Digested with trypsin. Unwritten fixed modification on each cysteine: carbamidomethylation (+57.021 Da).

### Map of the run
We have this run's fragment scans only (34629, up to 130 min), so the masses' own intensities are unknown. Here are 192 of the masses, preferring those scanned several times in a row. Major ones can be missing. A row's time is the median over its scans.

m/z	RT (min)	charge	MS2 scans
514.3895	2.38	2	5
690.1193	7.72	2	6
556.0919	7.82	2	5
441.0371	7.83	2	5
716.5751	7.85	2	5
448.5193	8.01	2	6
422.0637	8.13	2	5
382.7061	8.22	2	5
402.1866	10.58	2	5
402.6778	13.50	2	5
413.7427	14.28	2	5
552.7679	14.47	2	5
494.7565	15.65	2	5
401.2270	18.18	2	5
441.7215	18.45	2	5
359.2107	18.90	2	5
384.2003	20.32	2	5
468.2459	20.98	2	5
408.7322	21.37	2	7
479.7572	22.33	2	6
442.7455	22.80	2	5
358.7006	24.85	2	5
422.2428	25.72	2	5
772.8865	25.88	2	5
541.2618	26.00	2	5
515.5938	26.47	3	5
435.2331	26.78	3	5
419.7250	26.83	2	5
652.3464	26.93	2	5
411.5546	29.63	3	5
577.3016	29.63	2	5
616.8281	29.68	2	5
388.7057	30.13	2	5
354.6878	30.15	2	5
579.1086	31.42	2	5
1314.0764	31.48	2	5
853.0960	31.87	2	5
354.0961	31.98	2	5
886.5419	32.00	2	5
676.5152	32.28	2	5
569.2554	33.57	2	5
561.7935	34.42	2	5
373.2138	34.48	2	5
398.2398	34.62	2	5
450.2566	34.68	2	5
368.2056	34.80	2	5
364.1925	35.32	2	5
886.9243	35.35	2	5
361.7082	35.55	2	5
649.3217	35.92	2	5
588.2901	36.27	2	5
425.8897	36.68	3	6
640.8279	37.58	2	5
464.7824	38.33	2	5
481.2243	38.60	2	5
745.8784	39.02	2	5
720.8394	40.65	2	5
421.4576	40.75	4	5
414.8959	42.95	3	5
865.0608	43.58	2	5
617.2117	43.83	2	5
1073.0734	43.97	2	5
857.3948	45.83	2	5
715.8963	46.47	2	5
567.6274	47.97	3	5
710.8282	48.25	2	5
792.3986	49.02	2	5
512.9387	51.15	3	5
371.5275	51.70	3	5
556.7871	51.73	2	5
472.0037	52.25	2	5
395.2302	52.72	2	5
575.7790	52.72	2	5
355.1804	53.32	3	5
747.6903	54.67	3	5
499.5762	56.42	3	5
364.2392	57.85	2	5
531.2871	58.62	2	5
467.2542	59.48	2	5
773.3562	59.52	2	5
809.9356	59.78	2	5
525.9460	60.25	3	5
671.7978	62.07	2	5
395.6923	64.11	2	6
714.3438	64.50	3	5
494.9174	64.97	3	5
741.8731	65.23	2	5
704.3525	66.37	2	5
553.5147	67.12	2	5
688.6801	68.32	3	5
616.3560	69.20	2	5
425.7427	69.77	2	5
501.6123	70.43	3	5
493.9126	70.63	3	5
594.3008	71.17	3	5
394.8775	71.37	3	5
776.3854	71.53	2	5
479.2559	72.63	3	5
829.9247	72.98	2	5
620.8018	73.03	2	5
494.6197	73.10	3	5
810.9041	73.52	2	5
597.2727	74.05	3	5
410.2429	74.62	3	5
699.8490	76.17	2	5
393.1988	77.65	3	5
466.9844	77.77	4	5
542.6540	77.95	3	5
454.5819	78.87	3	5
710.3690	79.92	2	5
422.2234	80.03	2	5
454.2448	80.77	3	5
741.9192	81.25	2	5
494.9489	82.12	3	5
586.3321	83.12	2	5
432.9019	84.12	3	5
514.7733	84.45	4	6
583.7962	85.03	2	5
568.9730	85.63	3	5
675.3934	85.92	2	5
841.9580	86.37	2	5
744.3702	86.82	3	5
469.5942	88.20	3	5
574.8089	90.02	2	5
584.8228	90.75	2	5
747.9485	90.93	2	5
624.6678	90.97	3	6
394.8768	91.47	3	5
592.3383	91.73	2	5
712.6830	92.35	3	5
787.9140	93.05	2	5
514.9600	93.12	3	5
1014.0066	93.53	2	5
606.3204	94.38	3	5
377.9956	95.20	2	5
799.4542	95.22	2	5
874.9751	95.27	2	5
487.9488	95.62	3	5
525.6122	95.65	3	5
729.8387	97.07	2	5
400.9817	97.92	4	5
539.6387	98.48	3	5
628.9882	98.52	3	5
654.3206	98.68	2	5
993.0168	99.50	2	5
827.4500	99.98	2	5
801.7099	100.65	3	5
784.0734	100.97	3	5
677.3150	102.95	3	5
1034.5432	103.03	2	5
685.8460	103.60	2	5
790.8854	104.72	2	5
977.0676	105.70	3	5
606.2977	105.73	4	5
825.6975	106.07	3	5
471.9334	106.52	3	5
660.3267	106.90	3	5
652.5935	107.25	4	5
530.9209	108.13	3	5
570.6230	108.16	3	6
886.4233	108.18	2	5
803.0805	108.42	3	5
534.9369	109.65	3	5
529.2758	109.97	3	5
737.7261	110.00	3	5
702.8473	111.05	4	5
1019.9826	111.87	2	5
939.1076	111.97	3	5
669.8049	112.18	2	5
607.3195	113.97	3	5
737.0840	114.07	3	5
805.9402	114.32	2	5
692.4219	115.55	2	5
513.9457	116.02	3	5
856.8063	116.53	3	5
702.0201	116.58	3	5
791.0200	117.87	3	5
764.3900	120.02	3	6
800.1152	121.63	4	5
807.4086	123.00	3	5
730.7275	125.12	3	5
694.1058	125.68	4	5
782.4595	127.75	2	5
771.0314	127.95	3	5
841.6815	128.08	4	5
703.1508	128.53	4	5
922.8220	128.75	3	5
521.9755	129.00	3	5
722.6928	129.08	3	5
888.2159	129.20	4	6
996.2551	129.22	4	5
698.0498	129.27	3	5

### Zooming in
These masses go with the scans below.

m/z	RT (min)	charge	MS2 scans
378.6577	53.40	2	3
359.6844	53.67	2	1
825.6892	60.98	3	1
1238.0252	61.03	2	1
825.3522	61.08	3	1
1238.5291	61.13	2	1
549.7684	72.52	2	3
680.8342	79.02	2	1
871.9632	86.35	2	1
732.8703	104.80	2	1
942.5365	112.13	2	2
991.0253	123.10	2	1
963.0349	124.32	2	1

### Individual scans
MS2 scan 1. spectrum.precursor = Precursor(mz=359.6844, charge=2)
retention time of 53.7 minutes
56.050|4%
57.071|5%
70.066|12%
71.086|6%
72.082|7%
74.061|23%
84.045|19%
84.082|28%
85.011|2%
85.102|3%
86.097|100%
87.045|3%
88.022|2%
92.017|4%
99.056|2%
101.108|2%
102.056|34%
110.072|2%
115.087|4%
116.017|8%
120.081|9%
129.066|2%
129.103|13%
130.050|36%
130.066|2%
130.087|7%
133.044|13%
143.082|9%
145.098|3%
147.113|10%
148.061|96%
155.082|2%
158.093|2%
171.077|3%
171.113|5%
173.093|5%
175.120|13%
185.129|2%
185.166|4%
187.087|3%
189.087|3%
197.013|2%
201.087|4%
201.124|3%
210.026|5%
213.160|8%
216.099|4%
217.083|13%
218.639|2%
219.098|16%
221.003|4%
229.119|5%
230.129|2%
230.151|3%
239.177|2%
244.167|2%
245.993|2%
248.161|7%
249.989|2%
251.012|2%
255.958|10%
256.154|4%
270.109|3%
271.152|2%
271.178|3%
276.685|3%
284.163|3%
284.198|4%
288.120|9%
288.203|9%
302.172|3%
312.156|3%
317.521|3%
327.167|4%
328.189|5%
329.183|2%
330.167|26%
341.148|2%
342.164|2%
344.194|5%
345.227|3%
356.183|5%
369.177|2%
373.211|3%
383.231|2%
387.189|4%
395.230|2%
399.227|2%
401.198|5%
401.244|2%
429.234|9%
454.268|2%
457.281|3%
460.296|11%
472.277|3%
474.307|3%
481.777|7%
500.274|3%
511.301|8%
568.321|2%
Matched peaks:
y1: 148.061
y2: 219.098
b2: 217.083
b3: 330.167
b4: 429.234
b5: 500.274
y1-H2O: 130.050
y2-H2O: 201.087
b3-H2O: 312.156
a1: 74.061
a2: 189.087
a3: 302.172
a4: 401.244
a5: 472.277
int. AA-CO: 115.087
int. AA: 143.082
int. VA: 171.113
int. LV-CO: 185.166
int. DL-CO: 201.124
int. LV: 213.160
int. DL: 229.119
int. LVA: 284.198
int. DLV: 328.189
int. DLVA: 399.227
V immonium: 72.082
E-H2O immonium: 84.045
L/I immonium: 86.097
E immonium: 102.056
Candidate sequences:
1. TDLVAAE - 98%

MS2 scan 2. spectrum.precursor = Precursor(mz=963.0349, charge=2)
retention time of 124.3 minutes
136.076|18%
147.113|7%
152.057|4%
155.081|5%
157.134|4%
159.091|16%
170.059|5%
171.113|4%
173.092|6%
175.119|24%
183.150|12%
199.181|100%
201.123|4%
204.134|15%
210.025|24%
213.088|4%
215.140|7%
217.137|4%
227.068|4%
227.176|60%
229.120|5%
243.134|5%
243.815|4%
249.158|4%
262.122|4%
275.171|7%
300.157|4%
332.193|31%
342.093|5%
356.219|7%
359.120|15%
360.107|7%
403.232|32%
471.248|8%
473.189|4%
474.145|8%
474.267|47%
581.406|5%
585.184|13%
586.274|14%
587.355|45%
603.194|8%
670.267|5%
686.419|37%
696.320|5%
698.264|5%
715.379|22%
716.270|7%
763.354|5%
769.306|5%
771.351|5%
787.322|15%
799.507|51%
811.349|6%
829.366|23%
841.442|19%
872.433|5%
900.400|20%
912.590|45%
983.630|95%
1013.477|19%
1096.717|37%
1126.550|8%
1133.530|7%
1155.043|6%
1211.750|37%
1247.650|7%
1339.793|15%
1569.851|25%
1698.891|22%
Matched peaks:
y1: 147.113
y2: 204.134
y3: 275.171
y4: 332.193
y5: 403.232
y6: 474.267
y7: 587.355
y8: 686.419
y9: 799.507
y10: 912.590
y11: 983.630
y12: 1096.717
y13: 1211.750
y14: 1339.793
y16: 1569.851
y17: 1698.891
b2: 227.176
b3: 356.219
b4: 471.248
b5: 586.274
b7: 829.366
b9: 1013.477
b10: 1126.550
y17-NH3^2+: 841.442
b6-H2O: 696.320
b7-H2O: 811.349
a2: 199.181
int. DI-CO: 201.123
int. IE-CO: 215.140
int. DI: 229.120
int. IE: 243.134
int. DIA: 300.157
int. EDD-H2O: 342.093
int. DDQ: 359.120
int. EDD: 360.107
int. IEDD: 473.189
int. DDQD: 474.145
Candidate sequences:
1. LIEDDQDIAILVLAAGAGK - 99%

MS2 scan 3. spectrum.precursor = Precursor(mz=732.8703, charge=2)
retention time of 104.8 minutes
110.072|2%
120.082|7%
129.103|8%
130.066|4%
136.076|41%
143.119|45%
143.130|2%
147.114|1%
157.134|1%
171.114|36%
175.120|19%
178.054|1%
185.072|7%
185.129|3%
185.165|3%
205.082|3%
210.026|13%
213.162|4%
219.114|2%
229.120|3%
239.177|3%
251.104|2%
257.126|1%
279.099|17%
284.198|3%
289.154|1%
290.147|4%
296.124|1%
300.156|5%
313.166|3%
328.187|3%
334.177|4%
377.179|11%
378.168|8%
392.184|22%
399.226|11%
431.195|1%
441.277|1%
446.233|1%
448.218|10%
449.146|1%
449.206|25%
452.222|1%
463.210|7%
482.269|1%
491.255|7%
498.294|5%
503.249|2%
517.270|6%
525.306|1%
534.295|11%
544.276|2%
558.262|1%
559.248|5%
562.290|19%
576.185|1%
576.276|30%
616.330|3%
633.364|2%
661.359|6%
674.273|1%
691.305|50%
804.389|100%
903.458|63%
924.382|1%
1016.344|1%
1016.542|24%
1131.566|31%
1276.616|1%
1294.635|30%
Matched peaks:
y1: 175.120
y2: 290.147
y3: 377.179
y4: 448.218
y5: 576.276
y6: 691.305
y7: 804.389
y8: 903.458
y9: 1016.542
y10: 1131.566
y11: 1294.635
b2: 171.114
b3: 334.177
b4: 449.206
b5: 562.290
b6: 661.359
y5-H2O: 558.262
y5-NH3: 559.248
y6-NH3: 674.273
y11-H2O: 1276.616
b4-H2O: 431.195
b5-H2O: 544.276
a2: 143.119
a5: 534.295
a6: 633.364
int. LV-CO: 185.165
int. LV: 213.162
int. DL: 229.120
int. YD-CO: 251.104
int. YD: 279.099
int. DLV: 328.187
int. VYD: 378.168
int. YDL: 392.184
int. VYDL: 491.255
Y immonium: 136.076
Candidate sequences:
1. AVYDLVLDQASDR - 99%

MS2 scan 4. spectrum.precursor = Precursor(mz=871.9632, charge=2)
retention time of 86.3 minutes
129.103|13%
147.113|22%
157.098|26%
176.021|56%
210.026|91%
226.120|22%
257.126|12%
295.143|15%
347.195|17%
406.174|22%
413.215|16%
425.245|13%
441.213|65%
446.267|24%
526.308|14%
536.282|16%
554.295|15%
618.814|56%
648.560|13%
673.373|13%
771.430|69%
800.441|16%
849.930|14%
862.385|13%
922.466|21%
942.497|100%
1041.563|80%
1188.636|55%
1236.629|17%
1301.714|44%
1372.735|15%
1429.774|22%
Matched peaks:
y1: 147.113
y3: 347.195
y4: 446.267
y7: 771.430
y9: 942.497
y10: 1041.563
y11: 1188.636
y12: 1301.714
y13: 1372.735
y14: 1429.774
b5: 441.213
b6: 554.295
b8: 800.441
y1-H2O: 129.103
b3-H2O: 295.143
b6-H2O: 536.282
a2: 157.098
a5: 413.215
int. PQ: 226.120
int. QGA: 257.126
int. PEVV: 425.245
Candidate sequences:
1. SPQGALFVGNPEVVAEK with an M+1 precursor - 99%

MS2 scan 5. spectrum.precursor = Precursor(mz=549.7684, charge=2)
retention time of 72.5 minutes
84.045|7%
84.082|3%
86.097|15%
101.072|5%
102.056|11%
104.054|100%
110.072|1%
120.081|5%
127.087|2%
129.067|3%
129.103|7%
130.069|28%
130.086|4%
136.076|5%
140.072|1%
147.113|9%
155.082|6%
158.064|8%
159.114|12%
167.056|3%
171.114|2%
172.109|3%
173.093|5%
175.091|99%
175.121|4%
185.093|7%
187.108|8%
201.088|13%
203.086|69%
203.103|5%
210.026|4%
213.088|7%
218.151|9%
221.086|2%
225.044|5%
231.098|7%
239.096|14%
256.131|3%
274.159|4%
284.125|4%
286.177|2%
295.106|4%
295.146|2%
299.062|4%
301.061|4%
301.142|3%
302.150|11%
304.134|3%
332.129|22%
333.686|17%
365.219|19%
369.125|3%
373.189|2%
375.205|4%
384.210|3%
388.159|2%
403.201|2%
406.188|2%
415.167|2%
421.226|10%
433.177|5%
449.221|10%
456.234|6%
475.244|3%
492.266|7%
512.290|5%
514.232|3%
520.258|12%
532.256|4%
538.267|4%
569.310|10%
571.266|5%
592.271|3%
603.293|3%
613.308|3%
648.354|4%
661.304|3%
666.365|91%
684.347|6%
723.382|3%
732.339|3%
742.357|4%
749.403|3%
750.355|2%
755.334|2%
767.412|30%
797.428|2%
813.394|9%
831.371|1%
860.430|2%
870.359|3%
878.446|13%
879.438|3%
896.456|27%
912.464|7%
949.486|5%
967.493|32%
Matched peaks:
y1: 147.113
y2: 218.151
y3: 365.219
y4: 512.290
y5: 569.310
y6: 666.365
y6^2+: 333.686
y7: 767.412
y7^2+: 384.210
y8: 896.456
y9: 967.493
b2: 203.086
b3: 332.129
b4: 433.177
y1-H2O: 129.103
y1-NH3: 130.086
y7-H2O: 749.403
y7-H2O^2+: 375.205
y8-H2O: 878.446
y9-H2O: 949.486
y9-H2O^2+: 475.244
b4-H2O: 415.167
a2: 175.091
a3: 304.134
int. PG-CO: 127.087
int. PG: 155.082
int. AE-CO: 173.093
int. AE: 201.088
int. ET-CO: 203.103
int. ET-H2O: 213.088
int. ET: 231.098
int. TPG: 256.131
int. FF: 295.146
int. PGF: 302.150
int. TPGF: 403.201
int. PGFF: 449.221
int. PGFFA: 520.258
E-H2O immonium: 84.045
K-NH3 immonium: 84.082
E immonium: 102.056
M immonium: 104.054
F immonium: 120.081
Candidate sequences:
1. MAETPGFFAK - 99%
Likely also present: GAVDYWACR [z=2] - b2 129.067, y1 175.121, y3 406.188, y4 592.271, y5 755.334, y6 870.359

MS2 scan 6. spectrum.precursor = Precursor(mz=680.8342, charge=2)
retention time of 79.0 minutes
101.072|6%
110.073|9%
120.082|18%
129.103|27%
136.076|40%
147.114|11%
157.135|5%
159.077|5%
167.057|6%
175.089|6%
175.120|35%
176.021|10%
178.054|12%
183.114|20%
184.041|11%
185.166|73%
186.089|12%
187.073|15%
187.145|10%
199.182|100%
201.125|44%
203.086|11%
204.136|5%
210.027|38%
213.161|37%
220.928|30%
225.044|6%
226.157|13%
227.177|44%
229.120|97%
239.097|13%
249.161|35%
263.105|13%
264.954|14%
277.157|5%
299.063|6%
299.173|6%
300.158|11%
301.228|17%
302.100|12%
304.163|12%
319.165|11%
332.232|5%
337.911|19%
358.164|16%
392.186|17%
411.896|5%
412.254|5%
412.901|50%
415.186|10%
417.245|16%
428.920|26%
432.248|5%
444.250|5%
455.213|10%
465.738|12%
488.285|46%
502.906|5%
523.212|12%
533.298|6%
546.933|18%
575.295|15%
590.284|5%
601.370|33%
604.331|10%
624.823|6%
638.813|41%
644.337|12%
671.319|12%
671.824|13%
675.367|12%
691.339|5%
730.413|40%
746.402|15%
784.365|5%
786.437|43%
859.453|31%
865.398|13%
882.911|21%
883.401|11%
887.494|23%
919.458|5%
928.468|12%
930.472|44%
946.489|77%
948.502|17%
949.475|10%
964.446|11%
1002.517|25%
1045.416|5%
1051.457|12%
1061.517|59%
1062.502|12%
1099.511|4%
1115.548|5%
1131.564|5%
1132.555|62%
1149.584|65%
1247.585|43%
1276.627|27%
Matched peaks:
y1: 175.120
y2: 304.163
y3: 417.245
y4: 488.285
y5: 601.370
y6: 730.413
y7: 859.453
y8: 946.489
y9: 1061.517
y10: 1132.555
y11: 1247.585
b2: 229.120
b3: 300.158
b4: 415.186
a2: 201.125
int. DAD: 302.100
Candidate sequences:
1. LDADSEEIALER - 99%
Likely also present: IVFDTPDELKGK [z=2] - y1 147.114, y2 204.136, b2 213.161, y3 332.232, y7 786.437, y8 887.494, y9 1002.517, y10 1149.584

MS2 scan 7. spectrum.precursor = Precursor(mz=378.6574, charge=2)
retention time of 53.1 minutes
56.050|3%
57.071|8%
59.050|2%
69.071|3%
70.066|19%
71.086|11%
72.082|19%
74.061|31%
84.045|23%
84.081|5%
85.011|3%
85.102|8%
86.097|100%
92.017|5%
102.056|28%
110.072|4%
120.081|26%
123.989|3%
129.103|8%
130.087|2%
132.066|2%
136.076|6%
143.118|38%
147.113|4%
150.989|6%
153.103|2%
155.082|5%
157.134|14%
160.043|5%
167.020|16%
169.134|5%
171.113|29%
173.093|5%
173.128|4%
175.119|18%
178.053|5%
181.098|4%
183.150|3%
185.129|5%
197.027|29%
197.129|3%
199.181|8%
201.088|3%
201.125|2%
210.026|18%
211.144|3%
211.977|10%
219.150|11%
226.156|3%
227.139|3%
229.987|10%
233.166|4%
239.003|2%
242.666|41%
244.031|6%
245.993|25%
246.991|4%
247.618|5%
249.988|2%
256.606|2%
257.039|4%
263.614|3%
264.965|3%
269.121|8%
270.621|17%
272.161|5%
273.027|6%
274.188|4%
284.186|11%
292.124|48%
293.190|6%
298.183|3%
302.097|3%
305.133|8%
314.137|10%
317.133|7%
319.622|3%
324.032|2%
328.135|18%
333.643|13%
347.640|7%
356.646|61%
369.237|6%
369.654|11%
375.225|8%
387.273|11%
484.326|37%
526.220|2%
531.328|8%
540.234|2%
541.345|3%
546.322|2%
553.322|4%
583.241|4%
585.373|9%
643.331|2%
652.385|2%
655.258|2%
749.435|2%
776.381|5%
Matched peaks: none made
Candidate sequences: not identified

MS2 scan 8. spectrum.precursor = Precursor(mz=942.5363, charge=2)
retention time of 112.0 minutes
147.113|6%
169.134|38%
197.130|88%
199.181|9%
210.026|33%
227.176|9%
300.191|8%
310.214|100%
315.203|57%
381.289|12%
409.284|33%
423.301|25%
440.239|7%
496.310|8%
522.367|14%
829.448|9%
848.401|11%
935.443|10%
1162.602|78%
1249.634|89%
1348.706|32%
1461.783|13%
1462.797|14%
Matched peaks:
y1: 147.113
y3: 315.203
y11: 1162.602
y12: 1249.634
y13: 1348.706
y14: 1461.783
y16^2+: 829.448
b2: 227.176
b4: 423.301
a2: 199.181
int. PV-CO: 169.134
int. PV: 197.130
int. LVS: 300.191
int. IPV: 310.214
int. PVLV: 409.284
y14 iso1: 1462.797
Candidate sequences:
1. LIPVLVSPTGGVCYLPAK - 90%

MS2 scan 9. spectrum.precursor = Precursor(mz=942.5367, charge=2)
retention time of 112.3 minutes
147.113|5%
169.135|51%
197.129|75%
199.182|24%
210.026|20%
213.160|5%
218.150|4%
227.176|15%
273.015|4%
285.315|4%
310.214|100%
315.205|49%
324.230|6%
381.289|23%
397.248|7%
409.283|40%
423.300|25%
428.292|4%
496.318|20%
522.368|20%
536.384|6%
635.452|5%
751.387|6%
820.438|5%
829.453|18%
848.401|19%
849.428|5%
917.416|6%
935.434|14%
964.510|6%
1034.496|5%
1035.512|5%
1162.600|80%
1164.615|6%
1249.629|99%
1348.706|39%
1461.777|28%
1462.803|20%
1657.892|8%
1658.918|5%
The same precursor as scan 8 and at about the same time. The peaks in common include scan 8's b4, y1, y3, y11, y12, y13, y14 and y16^2+.
Matched peaks:
y1: 147.113
y2: 218.150
y3: 315.205
y4: 428.292
y6: 751.387
y9: 964.510
y11: 1162.600
y12: 1249.629
y13: 1348.706
y14: 1461.777
y16: 1657.892
y16^2+: 829.453
b2: 227.176
b3: 324.230
b4: 423.300
b5: 536.384
b6: 635.452
a2: 199.182
int. PV-CO: 169.135
int. PV: 197.129
int. VL: 213.160
int. IPV: 310.214
int. LVSP: 397.248
int. PVLV: 409.283
int. PVLVS: 496.318
Candidate sequences:
1. LIPVLVSPTGGVCYLPAK - 99%

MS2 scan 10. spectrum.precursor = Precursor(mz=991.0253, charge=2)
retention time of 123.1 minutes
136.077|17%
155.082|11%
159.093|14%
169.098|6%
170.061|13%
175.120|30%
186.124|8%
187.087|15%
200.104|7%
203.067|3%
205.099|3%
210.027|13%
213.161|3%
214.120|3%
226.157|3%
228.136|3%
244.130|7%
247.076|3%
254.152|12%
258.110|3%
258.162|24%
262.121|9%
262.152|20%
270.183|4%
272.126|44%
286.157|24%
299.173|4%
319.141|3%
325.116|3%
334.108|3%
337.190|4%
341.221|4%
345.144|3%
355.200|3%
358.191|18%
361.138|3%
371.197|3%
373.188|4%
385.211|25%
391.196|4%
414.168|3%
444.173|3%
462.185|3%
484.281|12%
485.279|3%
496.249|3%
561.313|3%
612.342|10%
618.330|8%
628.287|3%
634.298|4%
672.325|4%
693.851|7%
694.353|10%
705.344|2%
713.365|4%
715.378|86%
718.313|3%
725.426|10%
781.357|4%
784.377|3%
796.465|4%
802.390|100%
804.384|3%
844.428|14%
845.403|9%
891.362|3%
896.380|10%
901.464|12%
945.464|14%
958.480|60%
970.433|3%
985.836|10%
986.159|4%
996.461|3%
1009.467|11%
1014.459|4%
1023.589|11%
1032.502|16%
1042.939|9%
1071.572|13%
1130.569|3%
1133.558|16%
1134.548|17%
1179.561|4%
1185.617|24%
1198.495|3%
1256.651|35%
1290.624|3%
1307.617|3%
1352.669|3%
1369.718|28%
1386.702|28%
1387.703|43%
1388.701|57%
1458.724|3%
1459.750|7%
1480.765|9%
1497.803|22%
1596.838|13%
Matched peaks: none made
Candidate sequences: unidentified

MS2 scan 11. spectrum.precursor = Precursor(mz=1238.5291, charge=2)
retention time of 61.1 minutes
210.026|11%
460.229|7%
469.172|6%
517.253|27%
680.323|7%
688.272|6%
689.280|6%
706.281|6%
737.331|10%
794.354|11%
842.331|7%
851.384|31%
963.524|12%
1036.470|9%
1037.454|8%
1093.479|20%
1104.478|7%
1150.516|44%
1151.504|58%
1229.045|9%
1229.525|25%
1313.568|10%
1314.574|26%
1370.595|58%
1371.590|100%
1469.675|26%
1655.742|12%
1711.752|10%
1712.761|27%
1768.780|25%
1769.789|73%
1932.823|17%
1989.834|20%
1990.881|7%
Matched peaks:
y6: 460.229
y7: 517.253
y8: 680.323
y9: 737.331
y10: 794.354
y11: 851.384
y13: 1036.470
y14: 1093.479
y15: 1150.516
y16: 1313.568
y17: 1370.595
y18: 1469.675
y21: 1711.752
y22: 1768.780
b8: 706.281
b13: 1104.478
b6-NH3: 469.172
b8-H2O: 688.272
p-NH3^2+: 1229.045
b8-H2O iso1: 689.280
y16 iso1: 1314.574
y17 iso1: 1371.590
y21 iso1: 1712.761
y22 iso1: 1769.789
Candidate sequences:
1. GQGGDAGYGGGQVGYGGGQGGGYGGGGGGR with an M+2 precursor - 90%

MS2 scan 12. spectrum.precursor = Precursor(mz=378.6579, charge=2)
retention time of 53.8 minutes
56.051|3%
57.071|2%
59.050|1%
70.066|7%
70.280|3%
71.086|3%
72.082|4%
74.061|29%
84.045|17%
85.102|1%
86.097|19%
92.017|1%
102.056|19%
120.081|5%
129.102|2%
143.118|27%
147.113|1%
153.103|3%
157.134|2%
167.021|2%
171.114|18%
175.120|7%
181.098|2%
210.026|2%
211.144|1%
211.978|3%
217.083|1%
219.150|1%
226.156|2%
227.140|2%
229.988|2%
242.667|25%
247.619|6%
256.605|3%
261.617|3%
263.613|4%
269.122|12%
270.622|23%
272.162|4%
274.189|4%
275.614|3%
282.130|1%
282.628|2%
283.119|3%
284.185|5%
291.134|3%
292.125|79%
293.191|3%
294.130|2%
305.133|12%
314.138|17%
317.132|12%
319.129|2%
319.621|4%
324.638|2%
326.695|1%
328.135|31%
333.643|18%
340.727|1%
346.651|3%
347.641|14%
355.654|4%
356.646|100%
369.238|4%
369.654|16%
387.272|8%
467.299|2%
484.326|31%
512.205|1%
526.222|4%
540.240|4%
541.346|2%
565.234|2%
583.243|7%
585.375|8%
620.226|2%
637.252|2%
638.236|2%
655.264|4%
Matched peaks: none made
Candidate sequences: no peptide assigned

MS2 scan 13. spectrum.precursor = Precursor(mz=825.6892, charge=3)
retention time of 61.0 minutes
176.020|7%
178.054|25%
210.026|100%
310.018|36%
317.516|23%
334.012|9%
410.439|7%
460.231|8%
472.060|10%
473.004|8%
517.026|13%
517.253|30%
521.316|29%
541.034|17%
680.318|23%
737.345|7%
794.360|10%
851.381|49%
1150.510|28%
Matched peaks:
y6: 460.231
y7: 517.253
y8: 680.318
y9: 737.345
y10: 794.360
y11: 851.381
y15: 1150.510
Candidate sequences:
1. GQGGDAGYGGGQVGYGGGQGGGYGGGGGGR with an M+1 precursor - 60%

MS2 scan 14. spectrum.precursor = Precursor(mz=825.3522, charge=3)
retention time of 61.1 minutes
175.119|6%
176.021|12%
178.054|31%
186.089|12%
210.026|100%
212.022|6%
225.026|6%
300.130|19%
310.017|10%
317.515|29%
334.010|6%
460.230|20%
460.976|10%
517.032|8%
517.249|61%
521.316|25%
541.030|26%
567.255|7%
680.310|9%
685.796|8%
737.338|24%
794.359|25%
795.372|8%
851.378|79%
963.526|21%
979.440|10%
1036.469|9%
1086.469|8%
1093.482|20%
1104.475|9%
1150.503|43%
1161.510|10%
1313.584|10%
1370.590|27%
Matched peaks:
y1: 175.119
y6: 460.230
y7: 517.249
y8: 680.310
y9: 737.338
y10: 794.359
y11: 851.378
y12: 979.440
y13: 1036.469
y14: 1093.482
y15: 1150.503
y16: 1313.584
y17: 1370.590
y17^2+: 685.796
b2: 186.089
b4: 300.130
b13: 1104.475
b14: 1161.510
b13-H2O: 1086.469
Candidate sequences:
1. GQGGDAGYGGGQVGYGGGQGGGYGGGGGGR - 99%

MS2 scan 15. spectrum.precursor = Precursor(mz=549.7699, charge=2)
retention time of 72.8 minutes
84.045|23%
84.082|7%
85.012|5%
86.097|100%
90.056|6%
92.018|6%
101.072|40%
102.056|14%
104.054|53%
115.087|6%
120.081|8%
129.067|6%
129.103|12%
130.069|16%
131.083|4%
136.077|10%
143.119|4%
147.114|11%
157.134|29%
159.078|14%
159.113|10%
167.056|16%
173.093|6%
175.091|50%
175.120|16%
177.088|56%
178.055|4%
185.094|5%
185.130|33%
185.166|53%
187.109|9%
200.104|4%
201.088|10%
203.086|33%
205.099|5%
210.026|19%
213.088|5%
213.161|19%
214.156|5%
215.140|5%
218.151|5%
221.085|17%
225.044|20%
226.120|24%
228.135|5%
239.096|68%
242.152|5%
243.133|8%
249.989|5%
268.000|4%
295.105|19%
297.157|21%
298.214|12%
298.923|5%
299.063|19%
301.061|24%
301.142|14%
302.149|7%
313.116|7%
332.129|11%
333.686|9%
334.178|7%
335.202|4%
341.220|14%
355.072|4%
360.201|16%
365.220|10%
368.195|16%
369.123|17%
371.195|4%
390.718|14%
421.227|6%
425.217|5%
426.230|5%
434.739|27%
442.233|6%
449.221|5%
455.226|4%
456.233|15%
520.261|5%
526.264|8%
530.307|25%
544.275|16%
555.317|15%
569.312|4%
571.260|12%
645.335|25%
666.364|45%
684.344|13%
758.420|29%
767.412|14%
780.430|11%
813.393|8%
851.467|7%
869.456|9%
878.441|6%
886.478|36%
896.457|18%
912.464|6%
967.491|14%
Same precursor as scan 5 and at about the same time. The peaks in common include scan 5's y2, y3, y5, y6, y6^2+, y7, y8 and y9.
Matched peaks:
y1: 147.114
y2: 218.151
y3: 365.220
y5: 569.312
y6: 666.364
y6^2+: 333.686
y7: 767.412
y8: 896.457
y9: 967.491
b2: 203.086
b3: 332.129
y1-H2O: 129.103
y8-H2O: 878.441
a2: 175.091
E-H2O immonium: 84.045
K-NH3 immonium: 84.082
E immonium: 102.056
M immonium: 104.054
F immonium: 120.081
Candidate sequences:
1. MAETPGFFAK - 99%
Likely also present: ALLEGAPQAASA [z=2] - y1 90.056, y2 177.088, b2 185.130, b3 298.214, y6 544.275, b6 555.317, b8 780.430, b9 851.467

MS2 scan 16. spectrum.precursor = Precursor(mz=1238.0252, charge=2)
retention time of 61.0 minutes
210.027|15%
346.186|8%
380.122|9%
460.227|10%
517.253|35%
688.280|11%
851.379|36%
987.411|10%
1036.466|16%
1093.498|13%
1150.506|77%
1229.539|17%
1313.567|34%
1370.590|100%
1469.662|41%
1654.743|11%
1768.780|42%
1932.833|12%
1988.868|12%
Matched peaks:
y4: 346.186
y6: 460.227
y7: 517.253
y11: 851.379
y13: 1036.466
y14: 1093.498
y15: 1150.506
y16: 1313.567
y17: 1370.590
y18: 1469.662
y20: 1654.743
y22: 1768.780
y24: 1988.868
b8-H2O: 688.280
b12-H2O: 987.411
Candidate sequences:
1. GQGGDAGYGGGQVGYGGGQGGGYGGGGGGR with an M+1 precursor - 90%

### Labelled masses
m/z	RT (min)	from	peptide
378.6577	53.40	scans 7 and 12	not assigned
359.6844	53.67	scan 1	TDLVAAE
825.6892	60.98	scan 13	GQGGDAGYGGGQVGYGGGQGGGYGGGGGGR with an M+1 precursor (uncertain)
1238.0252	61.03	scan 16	GQGGDAGYGGGQVGYGGGQGGGYGGGGGGR with an M+1 precursor
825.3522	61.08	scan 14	GQGGDAGYGGGQVGYGGGQGGGYGGGGGGR
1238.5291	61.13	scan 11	GQGGDAGYGGGQVGYGGGQGGGYGGGGGGR with an M+2 precursor
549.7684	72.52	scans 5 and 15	MAETPGFFAK
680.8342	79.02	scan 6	LDADSEEIALER
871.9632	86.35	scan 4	SPQGALFVGNPEVVAEK with an M+1 precursor
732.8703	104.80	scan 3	AVYDLVLDQASDR
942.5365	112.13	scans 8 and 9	LIPVLVSPTGGVCYLPAK
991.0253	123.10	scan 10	not assigned
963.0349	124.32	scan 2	LIEDDQDIAILVLAAGAGK